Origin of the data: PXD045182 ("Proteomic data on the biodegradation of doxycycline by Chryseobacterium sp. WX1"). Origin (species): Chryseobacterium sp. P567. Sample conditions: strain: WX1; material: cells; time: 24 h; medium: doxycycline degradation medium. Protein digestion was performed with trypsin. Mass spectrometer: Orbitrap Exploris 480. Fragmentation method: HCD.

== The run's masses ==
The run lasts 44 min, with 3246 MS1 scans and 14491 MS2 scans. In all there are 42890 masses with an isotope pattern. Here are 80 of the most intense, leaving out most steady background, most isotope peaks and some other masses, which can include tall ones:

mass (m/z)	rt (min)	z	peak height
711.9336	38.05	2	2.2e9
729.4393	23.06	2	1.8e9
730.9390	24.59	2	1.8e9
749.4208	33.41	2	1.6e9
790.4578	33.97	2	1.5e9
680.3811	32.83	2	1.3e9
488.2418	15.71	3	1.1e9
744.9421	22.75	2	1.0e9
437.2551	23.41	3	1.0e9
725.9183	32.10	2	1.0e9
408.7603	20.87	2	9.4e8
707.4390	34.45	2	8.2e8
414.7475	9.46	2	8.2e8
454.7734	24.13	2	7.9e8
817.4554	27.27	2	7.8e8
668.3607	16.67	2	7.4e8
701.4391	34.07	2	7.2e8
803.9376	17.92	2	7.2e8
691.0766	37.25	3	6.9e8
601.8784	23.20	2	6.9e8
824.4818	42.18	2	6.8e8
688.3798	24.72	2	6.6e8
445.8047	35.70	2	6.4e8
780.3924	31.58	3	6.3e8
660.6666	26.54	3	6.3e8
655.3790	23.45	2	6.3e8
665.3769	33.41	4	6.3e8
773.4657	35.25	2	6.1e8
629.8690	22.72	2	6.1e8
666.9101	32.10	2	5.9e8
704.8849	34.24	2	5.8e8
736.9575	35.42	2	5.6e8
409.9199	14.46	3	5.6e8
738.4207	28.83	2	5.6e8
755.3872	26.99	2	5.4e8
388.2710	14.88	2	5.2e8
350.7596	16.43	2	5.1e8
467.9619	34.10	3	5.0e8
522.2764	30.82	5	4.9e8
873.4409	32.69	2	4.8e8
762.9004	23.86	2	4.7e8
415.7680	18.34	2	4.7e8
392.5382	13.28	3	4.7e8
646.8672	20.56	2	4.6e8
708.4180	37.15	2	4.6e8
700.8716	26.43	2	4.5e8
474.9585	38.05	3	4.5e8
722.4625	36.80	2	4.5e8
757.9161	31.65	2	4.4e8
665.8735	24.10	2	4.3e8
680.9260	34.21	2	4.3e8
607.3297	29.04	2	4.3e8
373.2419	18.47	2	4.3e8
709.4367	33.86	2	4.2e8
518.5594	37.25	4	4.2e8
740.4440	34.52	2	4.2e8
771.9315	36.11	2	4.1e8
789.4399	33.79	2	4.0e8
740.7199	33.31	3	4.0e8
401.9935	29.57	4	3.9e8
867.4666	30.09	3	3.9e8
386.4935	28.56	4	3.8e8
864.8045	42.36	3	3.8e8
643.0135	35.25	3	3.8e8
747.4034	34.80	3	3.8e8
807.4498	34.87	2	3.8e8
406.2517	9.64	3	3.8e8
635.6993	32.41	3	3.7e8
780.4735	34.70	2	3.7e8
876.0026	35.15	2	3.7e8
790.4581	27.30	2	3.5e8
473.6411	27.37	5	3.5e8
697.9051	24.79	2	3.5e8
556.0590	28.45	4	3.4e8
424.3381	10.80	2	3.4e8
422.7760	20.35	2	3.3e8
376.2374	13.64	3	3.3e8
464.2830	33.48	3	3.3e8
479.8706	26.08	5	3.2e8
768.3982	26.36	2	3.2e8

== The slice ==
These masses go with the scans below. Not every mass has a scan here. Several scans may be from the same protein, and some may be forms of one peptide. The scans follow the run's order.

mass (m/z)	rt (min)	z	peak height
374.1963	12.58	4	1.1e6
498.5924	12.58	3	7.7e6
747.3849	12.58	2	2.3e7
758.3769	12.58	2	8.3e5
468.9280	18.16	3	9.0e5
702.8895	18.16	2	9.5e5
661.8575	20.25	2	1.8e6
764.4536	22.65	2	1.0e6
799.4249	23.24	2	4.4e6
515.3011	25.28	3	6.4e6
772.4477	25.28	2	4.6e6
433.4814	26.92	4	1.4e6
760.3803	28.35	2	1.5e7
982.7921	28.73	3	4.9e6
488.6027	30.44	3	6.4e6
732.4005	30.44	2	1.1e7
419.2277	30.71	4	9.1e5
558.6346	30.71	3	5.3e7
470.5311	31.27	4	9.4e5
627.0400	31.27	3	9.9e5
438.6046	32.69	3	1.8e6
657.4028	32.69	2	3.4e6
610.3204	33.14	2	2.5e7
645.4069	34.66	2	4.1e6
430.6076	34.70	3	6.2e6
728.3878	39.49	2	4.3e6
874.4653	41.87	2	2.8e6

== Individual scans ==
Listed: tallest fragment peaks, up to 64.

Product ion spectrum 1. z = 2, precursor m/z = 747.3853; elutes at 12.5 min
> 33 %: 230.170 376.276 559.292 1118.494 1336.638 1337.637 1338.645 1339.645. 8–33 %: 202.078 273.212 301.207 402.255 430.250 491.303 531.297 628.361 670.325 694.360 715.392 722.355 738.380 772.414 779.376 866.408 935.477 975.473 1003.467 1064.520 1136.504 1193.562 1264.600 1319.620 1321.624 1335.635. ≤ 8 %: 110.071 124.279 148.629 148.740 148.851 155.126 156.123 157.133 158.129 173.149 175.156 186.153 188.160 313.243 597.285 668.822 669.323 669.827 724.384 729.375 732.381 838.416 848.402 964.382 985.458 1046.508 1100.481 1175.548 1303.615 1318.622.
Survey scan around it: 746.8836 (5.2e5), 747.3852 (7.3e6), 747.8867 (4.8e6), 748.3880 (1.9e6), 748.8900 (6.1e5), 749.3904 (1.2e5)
Match: [+229.1629]-AEEYGSHDK[+229.1629]
Confidence in the match: very strong
Peak annotations:
* 110.071 = imm(H)
* 230.170 = cleaved tag
* 273.212 = a1
* 301.207 = b1
* 376.276 = y1
* 402.255 = a2
* 430.250 = b2
* 491.303 = y2
* 531.297 = a3
* 559.292 = b3
* 597.285 = y8^2
* 628.361 = y3
* 694.360 = a4
* 715.392 = y4
* 722.355 = b4
* 738.380 = precursor-18^2
* 772.414 = y5
* 779.376 = b5
* 838.416 = a6
* 848.402 = b6-18
* 866.408 = b6
* 935.477 = y6
* 975.473 = a7
* 985.458 = b7-18
* 1003.467 = b7
* 1046.508 = y7-18
* 1064.520 = y7
* 1100.481 = b8-18
* 1118.494 = b8
* 1175.548 = y8-18
* 1193.562 = y8

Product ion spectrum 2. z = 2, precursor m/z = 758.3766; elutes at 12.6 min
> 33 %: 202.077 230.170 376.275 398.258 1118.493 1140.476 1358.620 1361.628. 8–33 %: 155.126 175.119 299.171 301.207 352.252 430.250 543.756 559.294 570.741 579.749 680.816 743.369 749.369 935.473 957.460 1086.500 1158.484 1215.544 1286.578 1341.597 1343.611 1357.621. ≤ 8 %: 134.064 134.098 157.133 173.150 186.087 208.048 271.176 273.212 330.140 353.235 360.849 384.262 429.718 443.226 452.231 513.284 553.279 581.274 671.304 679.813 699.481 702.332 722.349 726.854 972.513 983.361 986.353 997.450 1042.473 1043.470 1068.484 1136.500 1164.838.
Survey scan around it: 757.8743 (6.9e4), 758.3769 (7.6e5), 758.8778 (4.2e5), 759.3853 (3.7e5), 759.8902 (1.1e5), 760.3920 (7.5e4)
Compared with scan 1, this peptide measures about 21.98 Da heavier. Shared peaks include scan 1's b1, b2, b3, b4 and y1. Moved by the same mass: that scan's b8 to 1140.476, y2 to 513.284, y6 to 957.460, y7 to 1086.500, y8 to 1215.544.
Match: [+229.1629]-AEEYGSHDK[+229.1629], carrying a sodium ion in place of a proton (+21.982 Da) at an undetermined site
Confidence in the match: strong
Peak annotations:
* 230.170 = cleaved tag
* 273.212 = a1
* 301.207 = b1
* 376.275 = y1
* 430.250 = b2
* 513.284 = y2
* 543.756 = y7^2
* 559.294 = b3
* 570.741 = b8^2
* 722.349 = b4
* 749.369 = precursor-18^2
* 957.460 = y6
* 1068.484 = y7-18
* 1086.500 = y7
* 1140.476 = b8
* 1215.544 = y8

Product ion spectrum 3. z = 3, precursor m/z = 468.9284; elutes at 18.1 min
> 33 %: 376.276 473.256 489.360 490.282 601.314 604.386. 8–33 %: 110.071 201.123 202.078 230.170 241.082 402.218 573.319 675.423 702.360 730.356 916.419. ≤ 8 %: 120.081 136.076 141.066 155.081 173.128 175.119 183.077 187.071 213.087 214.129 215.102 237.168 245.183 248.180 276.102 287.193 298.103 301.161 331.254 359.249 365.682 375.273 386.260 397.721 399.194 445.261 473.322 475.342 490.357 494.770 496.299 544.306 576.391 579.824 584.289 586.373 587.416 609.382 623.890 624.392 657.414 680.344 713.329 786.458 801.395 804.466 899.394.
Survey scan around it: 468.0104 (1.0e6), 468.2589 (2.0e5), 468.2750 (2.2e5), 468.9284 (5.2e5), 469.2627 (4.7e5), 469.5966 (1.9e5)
Match: [+229.1629]-GN[+0.9840]AQEADIK[+229.1629]
Confidence in the match: very strong
Peak annotations:
* 187.071 = int N[+0.9840]A
* 230.170 = cleaved tag
* 245.183 = y2^2
* 287.193 = b1
* 359.249 = y1-17
* 376.276 = y1
* 402.218 = b2
* 445.261 = a3
* 473.256 = b3
* 489.360 = y2
* 573.319 = a4
* 584.289 = b4-17
* 586.373 = y3-18
* 601.314 = b4
* 604.386 = y3
* 657.414 = y4-18
* 675.423 = y4
* 702.360 = a5
* 713.329 = b5-17
* 730.356 = b5
* 786.458 = y5-18
* 801.395 = b6
* 804.466 = y5
* 899.394 = b7-17
* 916.419 = b7

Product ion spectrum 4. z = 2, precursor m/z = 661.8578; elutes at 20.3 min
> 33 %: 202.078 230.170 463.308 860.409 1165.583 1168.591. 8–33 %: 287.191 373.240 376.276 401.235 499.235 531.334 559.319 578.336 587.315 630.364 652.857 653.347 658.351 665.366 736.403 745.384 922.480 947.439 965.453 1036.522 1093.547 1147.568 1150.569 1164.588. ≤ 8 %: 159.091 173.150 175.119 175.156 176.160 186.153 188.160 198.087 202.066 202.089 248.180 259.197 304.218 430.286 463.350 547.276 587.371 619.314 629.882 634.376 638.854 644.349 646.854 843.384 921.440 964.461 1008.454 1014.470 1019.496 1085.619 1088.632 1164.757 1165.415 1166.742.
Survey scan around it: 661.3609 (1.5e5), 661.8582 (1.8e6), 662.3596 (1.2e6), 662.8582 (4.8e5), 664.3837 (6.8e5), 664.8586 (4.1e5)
Match: [+229.1629]-GNWASDSK[+229.1629]
Confidence in the match: very strong
Peak annotations:
* 159.091 = imm(W)
* 230.170 = cleaved tag
* 259.197 = a1
* 287.191 = b1
* 373.240 = a2
* 376.276 = y1
* 401.235 = b2
* 463.308 = y2
* 559.319 = a3
* 578.336 = y3
* 587.315 = b3
* 652.857 = precursor-18^2
* 653.347 = precursor-17^2
* 658.351 = b4
* 665.366 = y4
* 736.403 = y5
* 745.384 = b5
* 843.384 = b6-17
* 860.409 = b6
* 922.480 = y6
* 947.439 = b7
* 1019.496 = y7-17
* 1036.522 = y7

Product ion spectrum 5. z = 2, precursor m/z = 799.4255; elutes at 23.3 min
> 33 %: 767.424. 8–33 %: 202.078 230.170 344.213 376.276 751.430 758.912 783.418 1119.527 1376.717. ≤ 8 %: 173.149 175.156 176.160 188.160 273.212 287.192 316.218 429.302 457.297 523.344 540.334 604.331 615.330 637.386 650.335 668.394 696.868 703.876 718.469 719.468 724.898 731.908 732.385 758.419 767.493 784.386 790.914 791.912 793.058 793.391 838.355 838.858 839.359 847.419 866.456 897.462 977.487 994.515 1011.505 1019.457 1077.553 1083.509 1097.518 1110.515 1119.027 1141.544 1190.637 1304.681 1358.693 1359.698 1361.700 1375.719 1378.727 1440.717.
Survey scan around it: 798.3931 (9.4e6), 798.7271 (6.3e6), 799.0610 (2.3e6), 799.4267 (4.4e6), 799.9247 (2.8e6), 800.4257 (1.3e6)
Match: [+229.1629]-NLM[+15.9949]QDNNFK[+229.1629]
Confidence in the match: very strong
Peak annotations:
* 230.170 = cleaved tag
* 316.218 = a1
* 344.213 = b1
* 376.276 = y1
* 429.302 = a2
* 457.297 = b2
* 523.344 = y2
* 540.334 = b3-64
* 604.331 = b3
* 637.386 = y3
* 668.394 = b4-64
* 732.385 = b4
* 751.430 = y4
* 767.424 = precursor-64^2
* 783.418 = b5-64
* 790.914 = precursor-17^2
* 847.419 = b5
* 866.456 = y5
* 897.462 = b6-64
* 977.487 = y6-17
* 994.515 = y6
* 1011.505 = b7-64
* 1077.553 = y7-64
* 1141.544 = y7
* 1190.637 = y8-64

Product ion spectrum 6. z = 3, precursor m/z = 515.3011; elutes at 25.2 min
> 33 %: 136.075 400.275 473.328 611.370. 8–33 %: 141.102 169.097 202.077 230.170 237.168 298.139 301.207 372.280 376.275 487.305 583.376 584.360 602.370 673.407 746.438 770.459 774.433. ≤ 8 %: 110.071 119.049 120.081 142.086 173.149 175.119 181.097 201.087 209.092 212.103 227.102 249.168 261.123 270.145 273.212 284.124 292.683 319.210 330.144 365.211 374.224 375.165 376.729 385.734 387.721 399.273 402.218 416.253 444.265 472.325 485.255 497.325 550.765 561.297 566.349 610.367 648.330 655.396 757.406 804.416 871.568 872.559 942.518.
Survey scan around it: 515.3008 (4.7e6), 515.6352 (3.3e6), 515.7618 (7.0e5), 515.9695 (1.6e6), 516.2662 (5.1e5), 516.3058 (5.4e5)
Match: [+229.1629]-AVPNYPAEPK[+229.1629]
Confidence in the match: very strong
Peak annotations:
* 136.075 = imm(Y)
* 141.102 = int PA-28
* 169.097 = int PA
* 201.087 = int AE
* 209.092 = int EP-18
* 212.103 = int PN
* 227.102 = int EP
* 230.170 = cleaved tag
* 237.168 = y2^2
* 261.123 = int YP
* 273.212 = a1
* 292.683 = y3-18^2
* 298.139 = int PAE
* 301.207 = b1
* 372.280 = a2
* 375.165 = int PNY
* 376.275 = y1
* 376.729 = y5-18^2
* 385.734 = y5^2
* 400.275 = b2
* 473.328 = y2
* 497.325 = b3
* 583.376 = a4
* 584.360 = y3-18
* 602.370 = y3
* 611.370 = b4
* 655.396 = y4-18
* 673.407 = y4
* 746.438 = a5
* 757.406 = b5-17
* 770.459 = y5
* 774.433 = b5
* 942.518 = b7

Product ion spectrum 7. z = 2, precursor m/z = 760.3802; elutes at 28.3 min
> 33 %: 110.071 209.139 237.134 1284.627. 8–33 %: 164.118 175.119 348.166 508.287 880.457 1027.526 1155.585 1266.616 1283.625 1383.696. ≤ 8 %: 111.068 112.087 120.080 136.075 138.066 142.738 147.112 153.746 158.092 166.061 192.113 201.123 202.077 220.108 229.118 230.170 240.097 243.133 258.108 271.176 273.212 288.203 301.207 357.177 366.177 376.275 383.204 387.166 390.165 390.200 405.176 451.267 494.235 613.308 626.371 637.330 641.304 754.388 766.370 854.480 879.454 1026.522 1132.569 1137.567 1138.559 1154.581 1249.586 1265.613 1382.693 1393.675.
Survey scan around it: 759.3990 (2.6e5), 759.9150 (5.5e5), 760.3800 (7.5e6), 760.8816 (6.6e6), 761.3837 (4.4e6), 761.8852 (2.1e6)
Match: HVEQFLEEGYLR
Confidence in the match: weak
Next best: HVEQFIEEGYLR (weak)
Mass alone cannot separate the I and L versions.
Peak annotations, assuming the first:
* 110.071 = imm(H)
* 112.087 = imm(R-17)
* 120.080 = imm(F)
* 136.075 = imm(Y)
* 158.092 = y1-17
* 175.119 = y1
* 201.123 = int VE-28
* 209.139 = a2
* 229.118 = int VE
* 237.134 = b2
* 240.097 = int EQ-18
* 243.133 = int LE
* 258.108 = int EQ
* 271.176 = y2-17
* 288.203 = y2
* 348.166 = b3-18
* 357.177 = int VEQ
* 366.177 = b3
* 387.166 = int EQF-18
* 390.200 = int FLE
* 405.176 = int EQF
* 451.267 = y3
* 494.235 = b4
* 508.287 = y4
* 613.308 = a5
* 637.330 = y5
* 641.304 = b5
* 754.388 = b6
* 766.370 = y6
* 879.454 = y7
* 1026.522 = y8
* 1154.581 = y9
* 1265.613 = y10-18
* 1283.625 = y10
* 1382.693 = y11

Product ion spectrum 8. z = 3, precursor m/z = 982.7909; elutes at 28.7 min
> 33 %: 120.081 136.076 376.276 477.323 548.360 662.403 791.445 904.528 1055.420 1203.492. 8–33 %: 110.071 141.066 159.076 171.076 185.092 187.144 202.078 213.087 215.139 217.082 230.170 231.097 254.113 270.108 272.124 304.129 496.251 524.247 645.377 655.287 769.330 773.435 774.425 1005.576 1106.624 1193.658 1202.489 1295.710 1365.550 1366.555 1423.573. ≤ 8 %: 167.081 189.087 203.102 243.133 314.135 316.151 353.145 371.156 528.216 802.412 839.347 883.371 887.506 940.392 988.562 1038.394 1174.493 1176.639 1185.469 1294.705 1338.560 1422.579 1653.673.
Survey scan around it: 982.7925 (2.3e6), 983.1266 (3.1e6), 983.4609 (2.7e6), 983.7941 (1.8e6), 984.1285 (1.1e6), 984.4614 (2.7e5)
Match: TDVAHMNNGDFYGTETSTTLENATK[+229.1629]
Confidence in the match: very strong
Peak annotations:
* 110.071 = imm(H)
* 120.081 = imm(F)
* 136.076 = imm(Y)
* 141.066 = int GT-18
* 159.076 = int GT
* 185.092 = int TT-18
* 187.144 = int TL-28
* 189.087 = a2
* 203.102 = int TT
* 213.087 = int TE-18
* 215.139 = int TL
* 217.082 = b2
* 230.170 = cleaved tag
* 231.097 = int TE
* 243.133 = int LE
* 316.151 = b3
* 376.276 = y1
* 477.323 = y2
* 496.251 = a5
* 524.247 = b5
* 528.216 = b10^2
* 548.360 = y3
* 645.377 = y4-17
* 655.287 = b6
* 662.403 = y4
* 769.330 = b7
* 773.435 = y5-18
* 774.425 = y5-17
* 791.445 = y5
* 883.371 = b8
* 887.506 = y6-17
* 904.528 = y6
* 940.392 = b9
* 1005.576 = y7
* 1038.394 = b10-17
* 1055.420 = b10
* 1106.624 = y8
* 1174.493 = a11
* 1176.639 = y9-17
* 1185.469 = b11-17
* 1193.658 = y9
* 1202.489 = b11
* 1203.492 = b11 13C
* 1294.705 = y10
* 1295.710 = y10 13C
* 1365.550 = b12
* 1366.555 = b12 13C
* 1422.579 = b13
* 1423.573 = b13 13C

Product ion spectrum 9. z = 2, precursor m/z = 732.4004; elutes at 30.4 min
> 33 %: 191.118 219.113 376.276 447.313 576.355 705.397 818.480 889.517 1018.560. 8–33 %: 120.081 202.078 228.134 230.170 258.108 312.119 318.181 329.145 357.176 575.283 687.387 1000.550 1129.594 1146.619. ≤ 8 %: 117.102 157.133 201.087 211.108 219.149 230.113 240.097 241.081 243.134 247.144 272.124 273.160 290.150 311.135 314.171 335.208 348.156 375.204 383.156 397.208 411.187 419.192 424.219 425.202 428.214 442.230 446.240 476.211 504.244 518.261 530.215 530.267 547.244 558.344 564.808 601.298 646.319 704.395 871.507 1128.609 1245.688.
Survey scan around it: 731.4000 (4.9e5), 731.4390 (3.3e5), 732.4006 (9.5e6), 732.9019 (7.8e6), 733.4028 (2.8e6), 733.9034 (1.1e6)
Match: AFVQEAIEEAK[+229.1629]
Confidence in the match: very strong
Peak annotations:
* 120.081 = imm(F)
* 191.118 = a2
* 201.087 = int EA
* 219.113 = b2
* 219.149 = int FV-28
* 228.134 = int VQ
* 230.113 = int QE-28
* 230.170 = cleaved tag
* 240.097 = int QE-18
* 243.134 = int IE
* 247.144 = int FV
* 258.108 = int QE
* 311.135 = int QEA-18
* 314.171 = int EAI
* 318.181 = b3
* 329.145 = int QEA
* 357.176 = int VQE
* 375.204 = int FVQ
* 376.276 = y1
* 428.214 = int VQEA
* 442.230 = int QEAI
* 446.240 = b4
* 447.313 = y2
* 504.244 = int FVQE
* 558.344 = y3-18
* 564.808 = y8-18^2
* 575.283 = b5
* 576.355 = y3
* 646.319 = b6
* 687.387 = y4-18
* 705.397 = y4
* 818.480 = y5
* 871.507 = y6-18
* 889.517 = y6
* 1000.550 = y7-18
* 1018.560 = y7
* 1128.609 = y8-18
* 1129.594 = y8-17
* 1146.619 = y8
* 1245.688 = y9

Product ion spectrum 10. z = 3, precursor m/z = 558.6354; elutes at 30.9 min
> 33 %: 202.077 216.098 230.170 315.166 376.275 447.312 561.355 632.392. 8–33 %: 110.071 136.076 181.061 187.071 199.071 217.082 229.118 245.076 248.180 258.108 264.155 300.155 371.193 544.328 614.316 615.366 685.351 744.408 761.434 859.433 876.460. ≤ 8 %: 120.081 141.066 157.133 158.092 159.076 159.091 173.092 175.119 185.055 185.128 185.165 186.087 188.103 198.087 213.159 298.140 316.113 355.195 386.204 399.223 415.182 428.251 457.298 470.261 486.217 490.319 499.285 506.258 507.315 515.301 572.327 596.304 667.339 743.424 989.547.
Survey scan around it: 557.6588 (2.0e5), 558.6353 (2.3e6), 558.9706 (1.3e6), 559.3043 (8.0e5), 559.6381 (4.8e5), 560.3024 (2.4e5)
Match: SQVLADALDEANAK[+229.1629]
Confidence in the match: very strong
Peak annotations:
* 157.133 = int LA-28
* 158.092 = int AN-28
* 159.076 = int AD-28
* 185.128 = int LA
* 185.165 = int VL-28
* 186.087 = int AN
* 187.071 = int AD
* 188.103 = a2
* 198.087 = b2-18
* 199.071 = b2-17
* 213.159 = int VL
* 216.098 = b2
* 217.082 = int DE-28
* 229.118 = int LD
* 230.170 = cleaved tag
* 245.076 = int DE
* 258.108 = int ADA
* 298.140 = b3-17
* 300.155 = int LAD
* 315.166 = b3
* 316.113 = int DEA
* 371.193 = int LADA
* 376.275 = y1
* 399.223 = int VLAD
* 415.182 = int DALD
* 428.251 = b4
* 447.312 = y2
* 499.285 = b5
* 544.328 = y3-17
* 561.355 = y3
* 596.304 = b6-18
* 614.316 = b6
* 615.366 = y4-17
* 632.392 = y4
* 667.339 = b7-18
* 685.351 = b7
* 743.424 = y5-18
* 744.408 = y5-17
* 761.434 = y5
* 859.433 = y6-17
* 876.460 = y6
* 989.547 = y7

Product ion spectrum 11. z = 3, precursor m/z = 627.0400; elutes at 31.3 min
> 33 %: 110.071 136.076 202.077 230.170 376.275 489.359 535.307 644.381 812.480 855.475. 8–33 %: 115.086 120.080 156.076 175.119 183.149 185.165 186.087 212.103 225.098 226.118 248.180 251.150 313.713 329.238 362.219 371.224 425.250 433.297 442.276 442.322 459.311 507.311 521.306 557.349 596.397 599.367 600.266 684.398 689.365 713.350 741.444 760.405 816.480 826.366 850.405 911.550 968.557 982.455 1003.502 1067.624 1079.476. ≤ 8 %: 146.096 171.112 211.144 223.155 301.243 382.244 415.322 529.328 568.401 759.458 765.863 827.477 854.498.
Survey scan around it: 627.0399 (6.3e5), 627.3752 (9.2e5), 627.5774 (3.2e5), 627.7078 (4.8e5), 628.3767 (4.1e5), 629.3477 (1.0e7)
Match: [+229.1629]-VIDSPNIVAN[+0.9840]HLK[+229.1629]
Confidence in the match: very strong
Peak annotations:
* 110.071 = imm(H)
* 171.112 = int VA
* 212.103 = int PN
* 223.155 = int HL-28
* 230.170 = cleaved tag
* 251.150 = int HL
* 301.243 = a1
* 313.713 = y3^2
* 329.238 = b1
* 371.224 = y4^2
* 376.275 = y1
* 442.322 = b2
* 489.359 = y2
* 557.349 = b3
* 644.381 = b4
* 812.480 = y5
* 827.477 = a6
* 855.475 = b6
* 911.550 = y6
* 968.557 = b7
* 1067.624 = b8

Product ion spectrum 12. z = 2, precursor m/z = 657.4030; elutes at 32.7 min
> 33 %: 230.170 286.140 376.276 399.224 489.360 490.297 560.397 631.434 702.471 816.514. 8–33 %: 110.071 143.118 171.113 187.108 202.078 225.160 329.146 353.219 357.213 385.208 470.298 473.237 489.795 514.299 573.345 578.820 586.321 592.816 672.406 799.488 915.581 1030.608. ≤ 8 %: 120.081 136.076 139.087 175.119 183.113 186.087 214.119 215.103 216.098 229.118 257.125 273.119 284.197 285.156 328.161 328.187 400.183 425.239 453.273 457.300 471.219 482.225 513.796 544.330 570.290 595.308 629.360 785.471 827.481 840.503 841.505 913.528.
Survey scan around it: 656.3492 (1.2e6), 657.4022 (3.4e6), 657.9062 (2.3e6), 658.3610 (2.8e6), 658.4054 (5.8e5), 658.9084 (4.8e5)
Match: IGLDVNAAALK[+229.1629]
Confidence in the match: very strong
Peak annotations:
* 143.118 = a2
* 171.113 = b2
* 186.087 = int NA
* 187.108 = int DV-28
* 214.119 = int VN
* 215.103 = int DV
* 229.118 = int LD
* 230.170 = cleaved tag
* 257.125 = int NAA
* 284.197 = b3
* 285.156 = int VNA
* 286.140 = int GLD
* 328.161 = int NAAA
* 328.187 = int LDV
* 329.146 = int DVN
* 376.276 = y1
* 385.208 = int GLDV
* 399.224 = b4
* 400.183 = int DVNA
* 489.360 = y2
* 560.397 = y3
* 595.308 = b6-17
* 631.434 = y4
* 702.471 = y5
* 799.488 = y6-17
* 816.514 = y6
* 915.581 = y7
* 1030.608 = y8

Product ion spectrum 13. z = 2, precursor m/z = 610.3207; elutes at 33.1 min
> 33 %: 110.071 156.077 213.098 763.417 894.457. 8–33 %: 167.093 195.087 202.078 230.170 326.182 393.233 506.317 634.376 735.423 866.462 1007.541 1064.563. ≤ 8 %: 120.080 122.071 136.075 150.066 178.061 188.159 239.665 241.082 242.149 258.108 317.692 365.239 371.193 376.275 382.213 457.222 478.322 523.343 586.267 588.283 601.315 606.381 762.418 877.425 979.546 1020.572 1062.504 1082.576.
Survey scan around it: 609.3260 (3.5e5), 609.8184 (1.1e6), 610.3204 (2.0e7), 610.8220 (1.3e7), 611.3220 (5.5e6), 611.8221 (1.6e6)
Match: [+229.1629]-YIQEMLGH
Confidence in the match: very strong
Peak annotations:
* 110.071 = imm(H)
* 136.075 = imm(Y)
* 156.077 = y1
* 195.087 = y2-18
* 213.098 = y2
* 230.170 = cleaved tag
* 242.149 = int IQ
* 258.108 = int QE
* 326.182 = y3
* 365.239 = a1
* 371.193 = int IQE
* 393.233 = b1
* 457.222 = y4
* 478.322 = a2
* 506.317 = b2
* 586.267 = y5
* 601.315 = precursor-18^2
* 606.381 = a3
* 634.376 = b3
* 735.423 = a4
* 763.417 = b4
* 866.462 = a5
* 877.425 = b5-17
* 894.457 = b5
* 979.546 = a6
* 1007.541 = b6
* 1064.563 = b7

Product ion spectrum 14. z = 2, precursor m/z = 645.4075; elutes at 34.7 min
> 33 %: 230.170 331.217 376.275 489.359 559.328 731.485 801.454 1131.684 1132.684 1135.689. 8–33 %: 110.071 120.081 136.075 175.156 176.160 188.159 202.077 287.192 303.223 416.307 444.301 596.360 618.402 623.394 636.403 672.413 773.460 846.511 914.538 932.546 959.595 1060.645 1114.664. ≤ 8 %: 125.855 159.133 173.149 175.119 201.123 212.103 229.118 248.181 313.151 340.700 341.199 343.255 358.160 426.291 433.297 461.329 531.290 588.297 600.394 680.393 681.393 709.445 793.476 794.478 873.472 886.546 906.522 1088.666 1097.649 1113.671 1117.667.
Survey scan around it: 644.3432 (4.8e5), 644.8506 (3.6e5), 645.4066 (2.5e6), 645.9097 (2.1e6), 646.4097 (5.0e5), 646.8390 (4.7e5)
Match: [+229.1629]-TIDLELK[+229.1629]
Confidence in the match: strong
Peak annotations:
* 201.123 = int ID-28
* 229.118 = int ID
* 230.170 = cleaved tag
* 303.223 = a1
* 331.217 = b1
* 358.160 = int DLE
* 376.275 = y1
* 416.307 = a2
* 426.291 = b2-18
* 444.301 = b2
* 489.359 = y2
* 559.328 = b3
* 600.394 = y3-18
* 618.402 = y3
* 636.403 = precursor-18^2
* 672.413 = b4
* 731.485 = y4
* 773.460 = a5
* 801.454 = b5
* 846.511 = y5
* 886.546 = a6
* 914.538 = b6
* 959.595 = y6

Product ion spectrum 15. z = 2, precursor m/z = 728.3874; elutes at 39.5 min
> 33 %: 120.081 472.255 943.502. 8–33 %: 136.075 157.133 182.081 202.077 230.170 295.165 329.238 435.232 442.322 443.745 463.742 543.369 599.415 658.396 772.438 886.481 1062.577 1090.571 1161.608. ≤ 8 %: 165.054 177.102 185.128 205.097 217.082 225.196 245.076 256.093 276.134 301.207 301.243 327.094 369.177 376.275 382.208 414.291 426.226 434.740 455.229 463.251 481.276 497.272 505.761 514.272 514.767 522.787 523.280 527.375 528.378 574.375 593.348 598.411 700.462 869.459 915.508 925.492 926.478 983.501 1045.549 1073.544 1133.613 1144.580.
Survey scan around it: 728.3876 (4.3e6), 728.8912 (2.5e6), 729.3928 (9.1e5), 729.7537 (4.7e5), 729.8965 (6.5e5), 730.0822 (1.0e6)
Match: [+229.1629]-VITDNNGFALY
Confidence in the match: very strong
Peak annotations:
* 120.081 = imm(F)
* 136.075 = imm(Y)
* 157.133 = int AL-28
* 177.102 = int GF-28
* 182.081 = y1
* 185.128 = int AL
* 205.097 = int GF
* 217.082 = int TD
* 230.170 = cleaved tag
* 276.134 = int GFA
* 295.165 = y2
* 301.243 = a1
* 329.238 = b1
* 442.322 = b2
* 543.369 = b3
* 658.396 = b4
* 772.438 = b5
* 869.459 = b6-17
* 886.481 = b6
* 915.508 = a7
* 925.492 = b7-18
* 926.478 = b7-17
* 943.502 = b7
* 1062.577 = a8
* 1073.544 = b8-17
* 1090.571 = b8
* 1133.613 = a9
* 1144.580 = b9-17
* 1161.608 = b9

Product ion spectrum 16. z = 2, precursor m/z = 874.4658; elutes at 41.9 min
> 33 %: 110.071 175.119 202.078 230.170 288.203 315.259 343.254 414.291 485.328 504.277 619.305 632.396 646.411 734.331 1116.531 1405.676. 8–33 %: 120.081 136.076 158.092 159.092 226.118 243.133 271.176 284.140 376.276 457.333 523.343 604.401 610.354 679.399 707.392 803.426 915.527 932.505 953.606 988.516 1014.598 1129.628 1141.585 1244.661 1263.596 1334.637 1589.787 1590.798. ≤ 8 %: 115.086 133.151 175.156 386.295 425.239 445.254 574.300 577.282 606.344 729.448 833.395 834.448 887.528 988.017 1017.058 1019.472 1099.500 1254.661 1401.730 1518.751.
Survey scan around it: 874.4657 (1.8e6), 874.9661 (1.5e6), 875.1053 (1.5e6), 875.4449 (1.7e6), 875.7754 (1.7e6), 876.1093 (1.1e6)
Match: [+229.1629]-IAAFPWVN[+0.9840]DSELR
Confidence in the match: very strong
Peak annotations:
* 120.081 = imm(F)
* 158.092 = y1-17
* 159.092 = imm(W)
* 175.119 = y1
* 230.170 = cleaved tag
* 243.133 = int EL
* 271.176 = y2-17
* 284.140 = int PW
* 288.203 = y2
* 315.259 = a1
* 343.254 = b1
* 386.295 = a2
* 414.291 = b2
* 457.333 = a3
* 485.328 = b3
* 504.277 = y4
* 604.401 = a4
* 619.305 = y5
* 632.396 = b4
* 729.448 = b5
* 734.331 = y6
* 833.395 = y7
* 887.528 = a6
* 915.527 = b6
* 1014.598 = b7
* 1019.472 = y8
* 1099.500 = y9-17
* 1116.531 = y9
* 1129.628 = b8
* 1244.661 = b9
* 1263.596 = y10
* 1334.637 = y11
* 1405.676 = y12

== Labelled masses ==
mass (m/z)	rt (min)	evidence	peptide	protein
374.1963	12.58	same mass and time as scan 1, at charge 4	[+229.1629]-AEEYGSHDK[+229.1629]	Isocitrate dehydrogenase [NADP] (A0A0N0IXX7)
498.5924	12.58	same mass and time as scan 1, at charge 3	[+229.1629]-AEEYGSHDK[+229.1629]	Isocitrate dehydrogenase [NADP] (A0A0N0IXX7)
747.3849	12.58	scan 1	[+229.1629]-AEEYGSHDK[+229.1629]	Isocitrate dehydrogenase [NADP] (A0A0N0IXX7)
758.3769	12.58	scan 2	[+229.1629]-AEEYGSHDK[+229.1629] and a sodium ion in place of a proton (+21.982 Da), position not fixed by the fragments	Isocitrate dehydrogenase [NADP] (A0A0N0IXX7)
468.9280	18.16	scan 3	[+229.1629]-GN[+0.9840]AQEADIK[+229.1629]	Isocitrate dehydrogenase [NADP] (A0A0N0IXX7)
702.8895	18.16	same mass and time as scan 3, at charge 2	[+229.1629]-GN[+0.9840]AQEADIK[+229.1629]	Isocitrate dehydrogenase [NADP] (A0A0N0IXX7)
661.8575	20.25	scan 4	[+229.1629]-GNWASDSK[+229.1629]	Isocitrate dehydrogenase [NADP] (A0A0N0IXX7)
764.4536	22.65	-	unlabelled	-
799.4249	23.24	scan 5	[+229.1629]-NLM[+15.9949]QDNNFK[+229.1629]	NTF2-like N-terminal transpeptidase (A0A411DRM0)
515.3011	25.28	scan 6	[+229.1629]-AVPNYPAEPK[+229.1629]	Isocitrate dehydrogenase [NADP] (A0A0N0IXX7)
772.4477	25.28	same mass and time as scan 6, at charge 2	[+229.1629]-AVPNYPAEPK[+229.1629]	Isocitrate dehydrogenase [NADP] (A0A0N0IXX7)
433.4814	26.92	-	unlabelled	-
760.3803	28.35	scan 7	HVEQFLEEGYLR (I or L uncertain)	Isocitrate dehydrogenase [NADP] (A0A0N0IXX7)
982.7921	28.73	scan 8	TDVAHMNNGDFYGTETSTTLENATK[+229.1629]	Isocitrate dehydrogenase [NADP] (A0A0N0IXX7)
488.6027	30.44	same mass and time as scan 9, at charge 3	AFVQEAIEEAK[+229.1629]	Isocitrate dehydrogenase [NADP] (A0A0N0IXX7)
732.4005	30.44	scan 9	AFVQEAIEEAK[+229.1629]	Isocitrate dehydrogenase [NADP] (A0A0N0IXX7)
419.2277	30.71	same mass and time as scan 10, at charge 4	SQVLADALDEANAK[+229.1629]	a variant or close relative of Isocitrate dehydrogenase [NADP] (A0A0N0IXX7)
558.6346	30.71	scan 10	SQVLADALDEANAK[+229.1629]	a variant or close relative of Isocitrate dehydrogenase [NADP] (A0A0N0IXX7)
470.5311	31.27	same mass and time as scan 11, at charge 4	[+229.1629]-VIDSPNIVAN[+0.9840]HLK[+229.1629]	murI
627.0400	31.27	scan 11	[+229.1629]-VIDSPNIVAN[+0.9840]HLK[+229.1629]	murI
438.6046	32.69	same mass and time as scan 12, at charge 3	IGLDVNAAALK[+229.1629]	NTF2-like N-terminal transpeptidase (A0A411DRM0)
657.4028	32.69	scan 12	IGLDVNAAALK[+229.1629]	NTF2-like N-terminal transpeptidase (A0A411DRM0)
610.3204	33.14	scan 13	[+229.1629]-YIQEMLGH	xerD
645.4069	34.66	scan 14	[+229.1629]-TIDLELK[+229.1629]	murI
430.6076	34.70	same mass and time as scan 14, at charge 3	[+229.1629]-TIDLELK[+229.1629]	murI
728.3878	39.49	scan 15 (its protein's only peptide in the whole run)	[+229.1629]-VITDNNGFALY	kdsB (rests on one peptide)
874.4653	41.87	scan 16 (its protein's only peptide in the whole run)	[+229.1629]-IAAFPWVN[+0.9840]DSELR	TlpA family protein disulfide reductase (A0A3G5YVC0) (rests on one peptide)

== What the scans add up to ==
- Scans 1, 2, 3, 4, 6, 7, 8, 9 and 10: 8 peptides of Isocitrate dehydrogenase [NADP] (AOB46_01205, A0A0N0IXX7, Chryseobacterium indologenes) or of its close relatives.
- Scans 5 and 12: 2 peptides of NTF2-like N-terminal transpeptidase (EU348_18255, A0A411DRM0, Chryseobacterium indologenes). These scans cover residues 190-198 and 235-245 of its 399 residues.
- Scans 11 and 14: 2 peptides of Glutamate racemase (murI, A0AAD0YZ53, Chryseobacterium indologenes). These scans cover residues 216-228 and 268-274 of its 276 residues.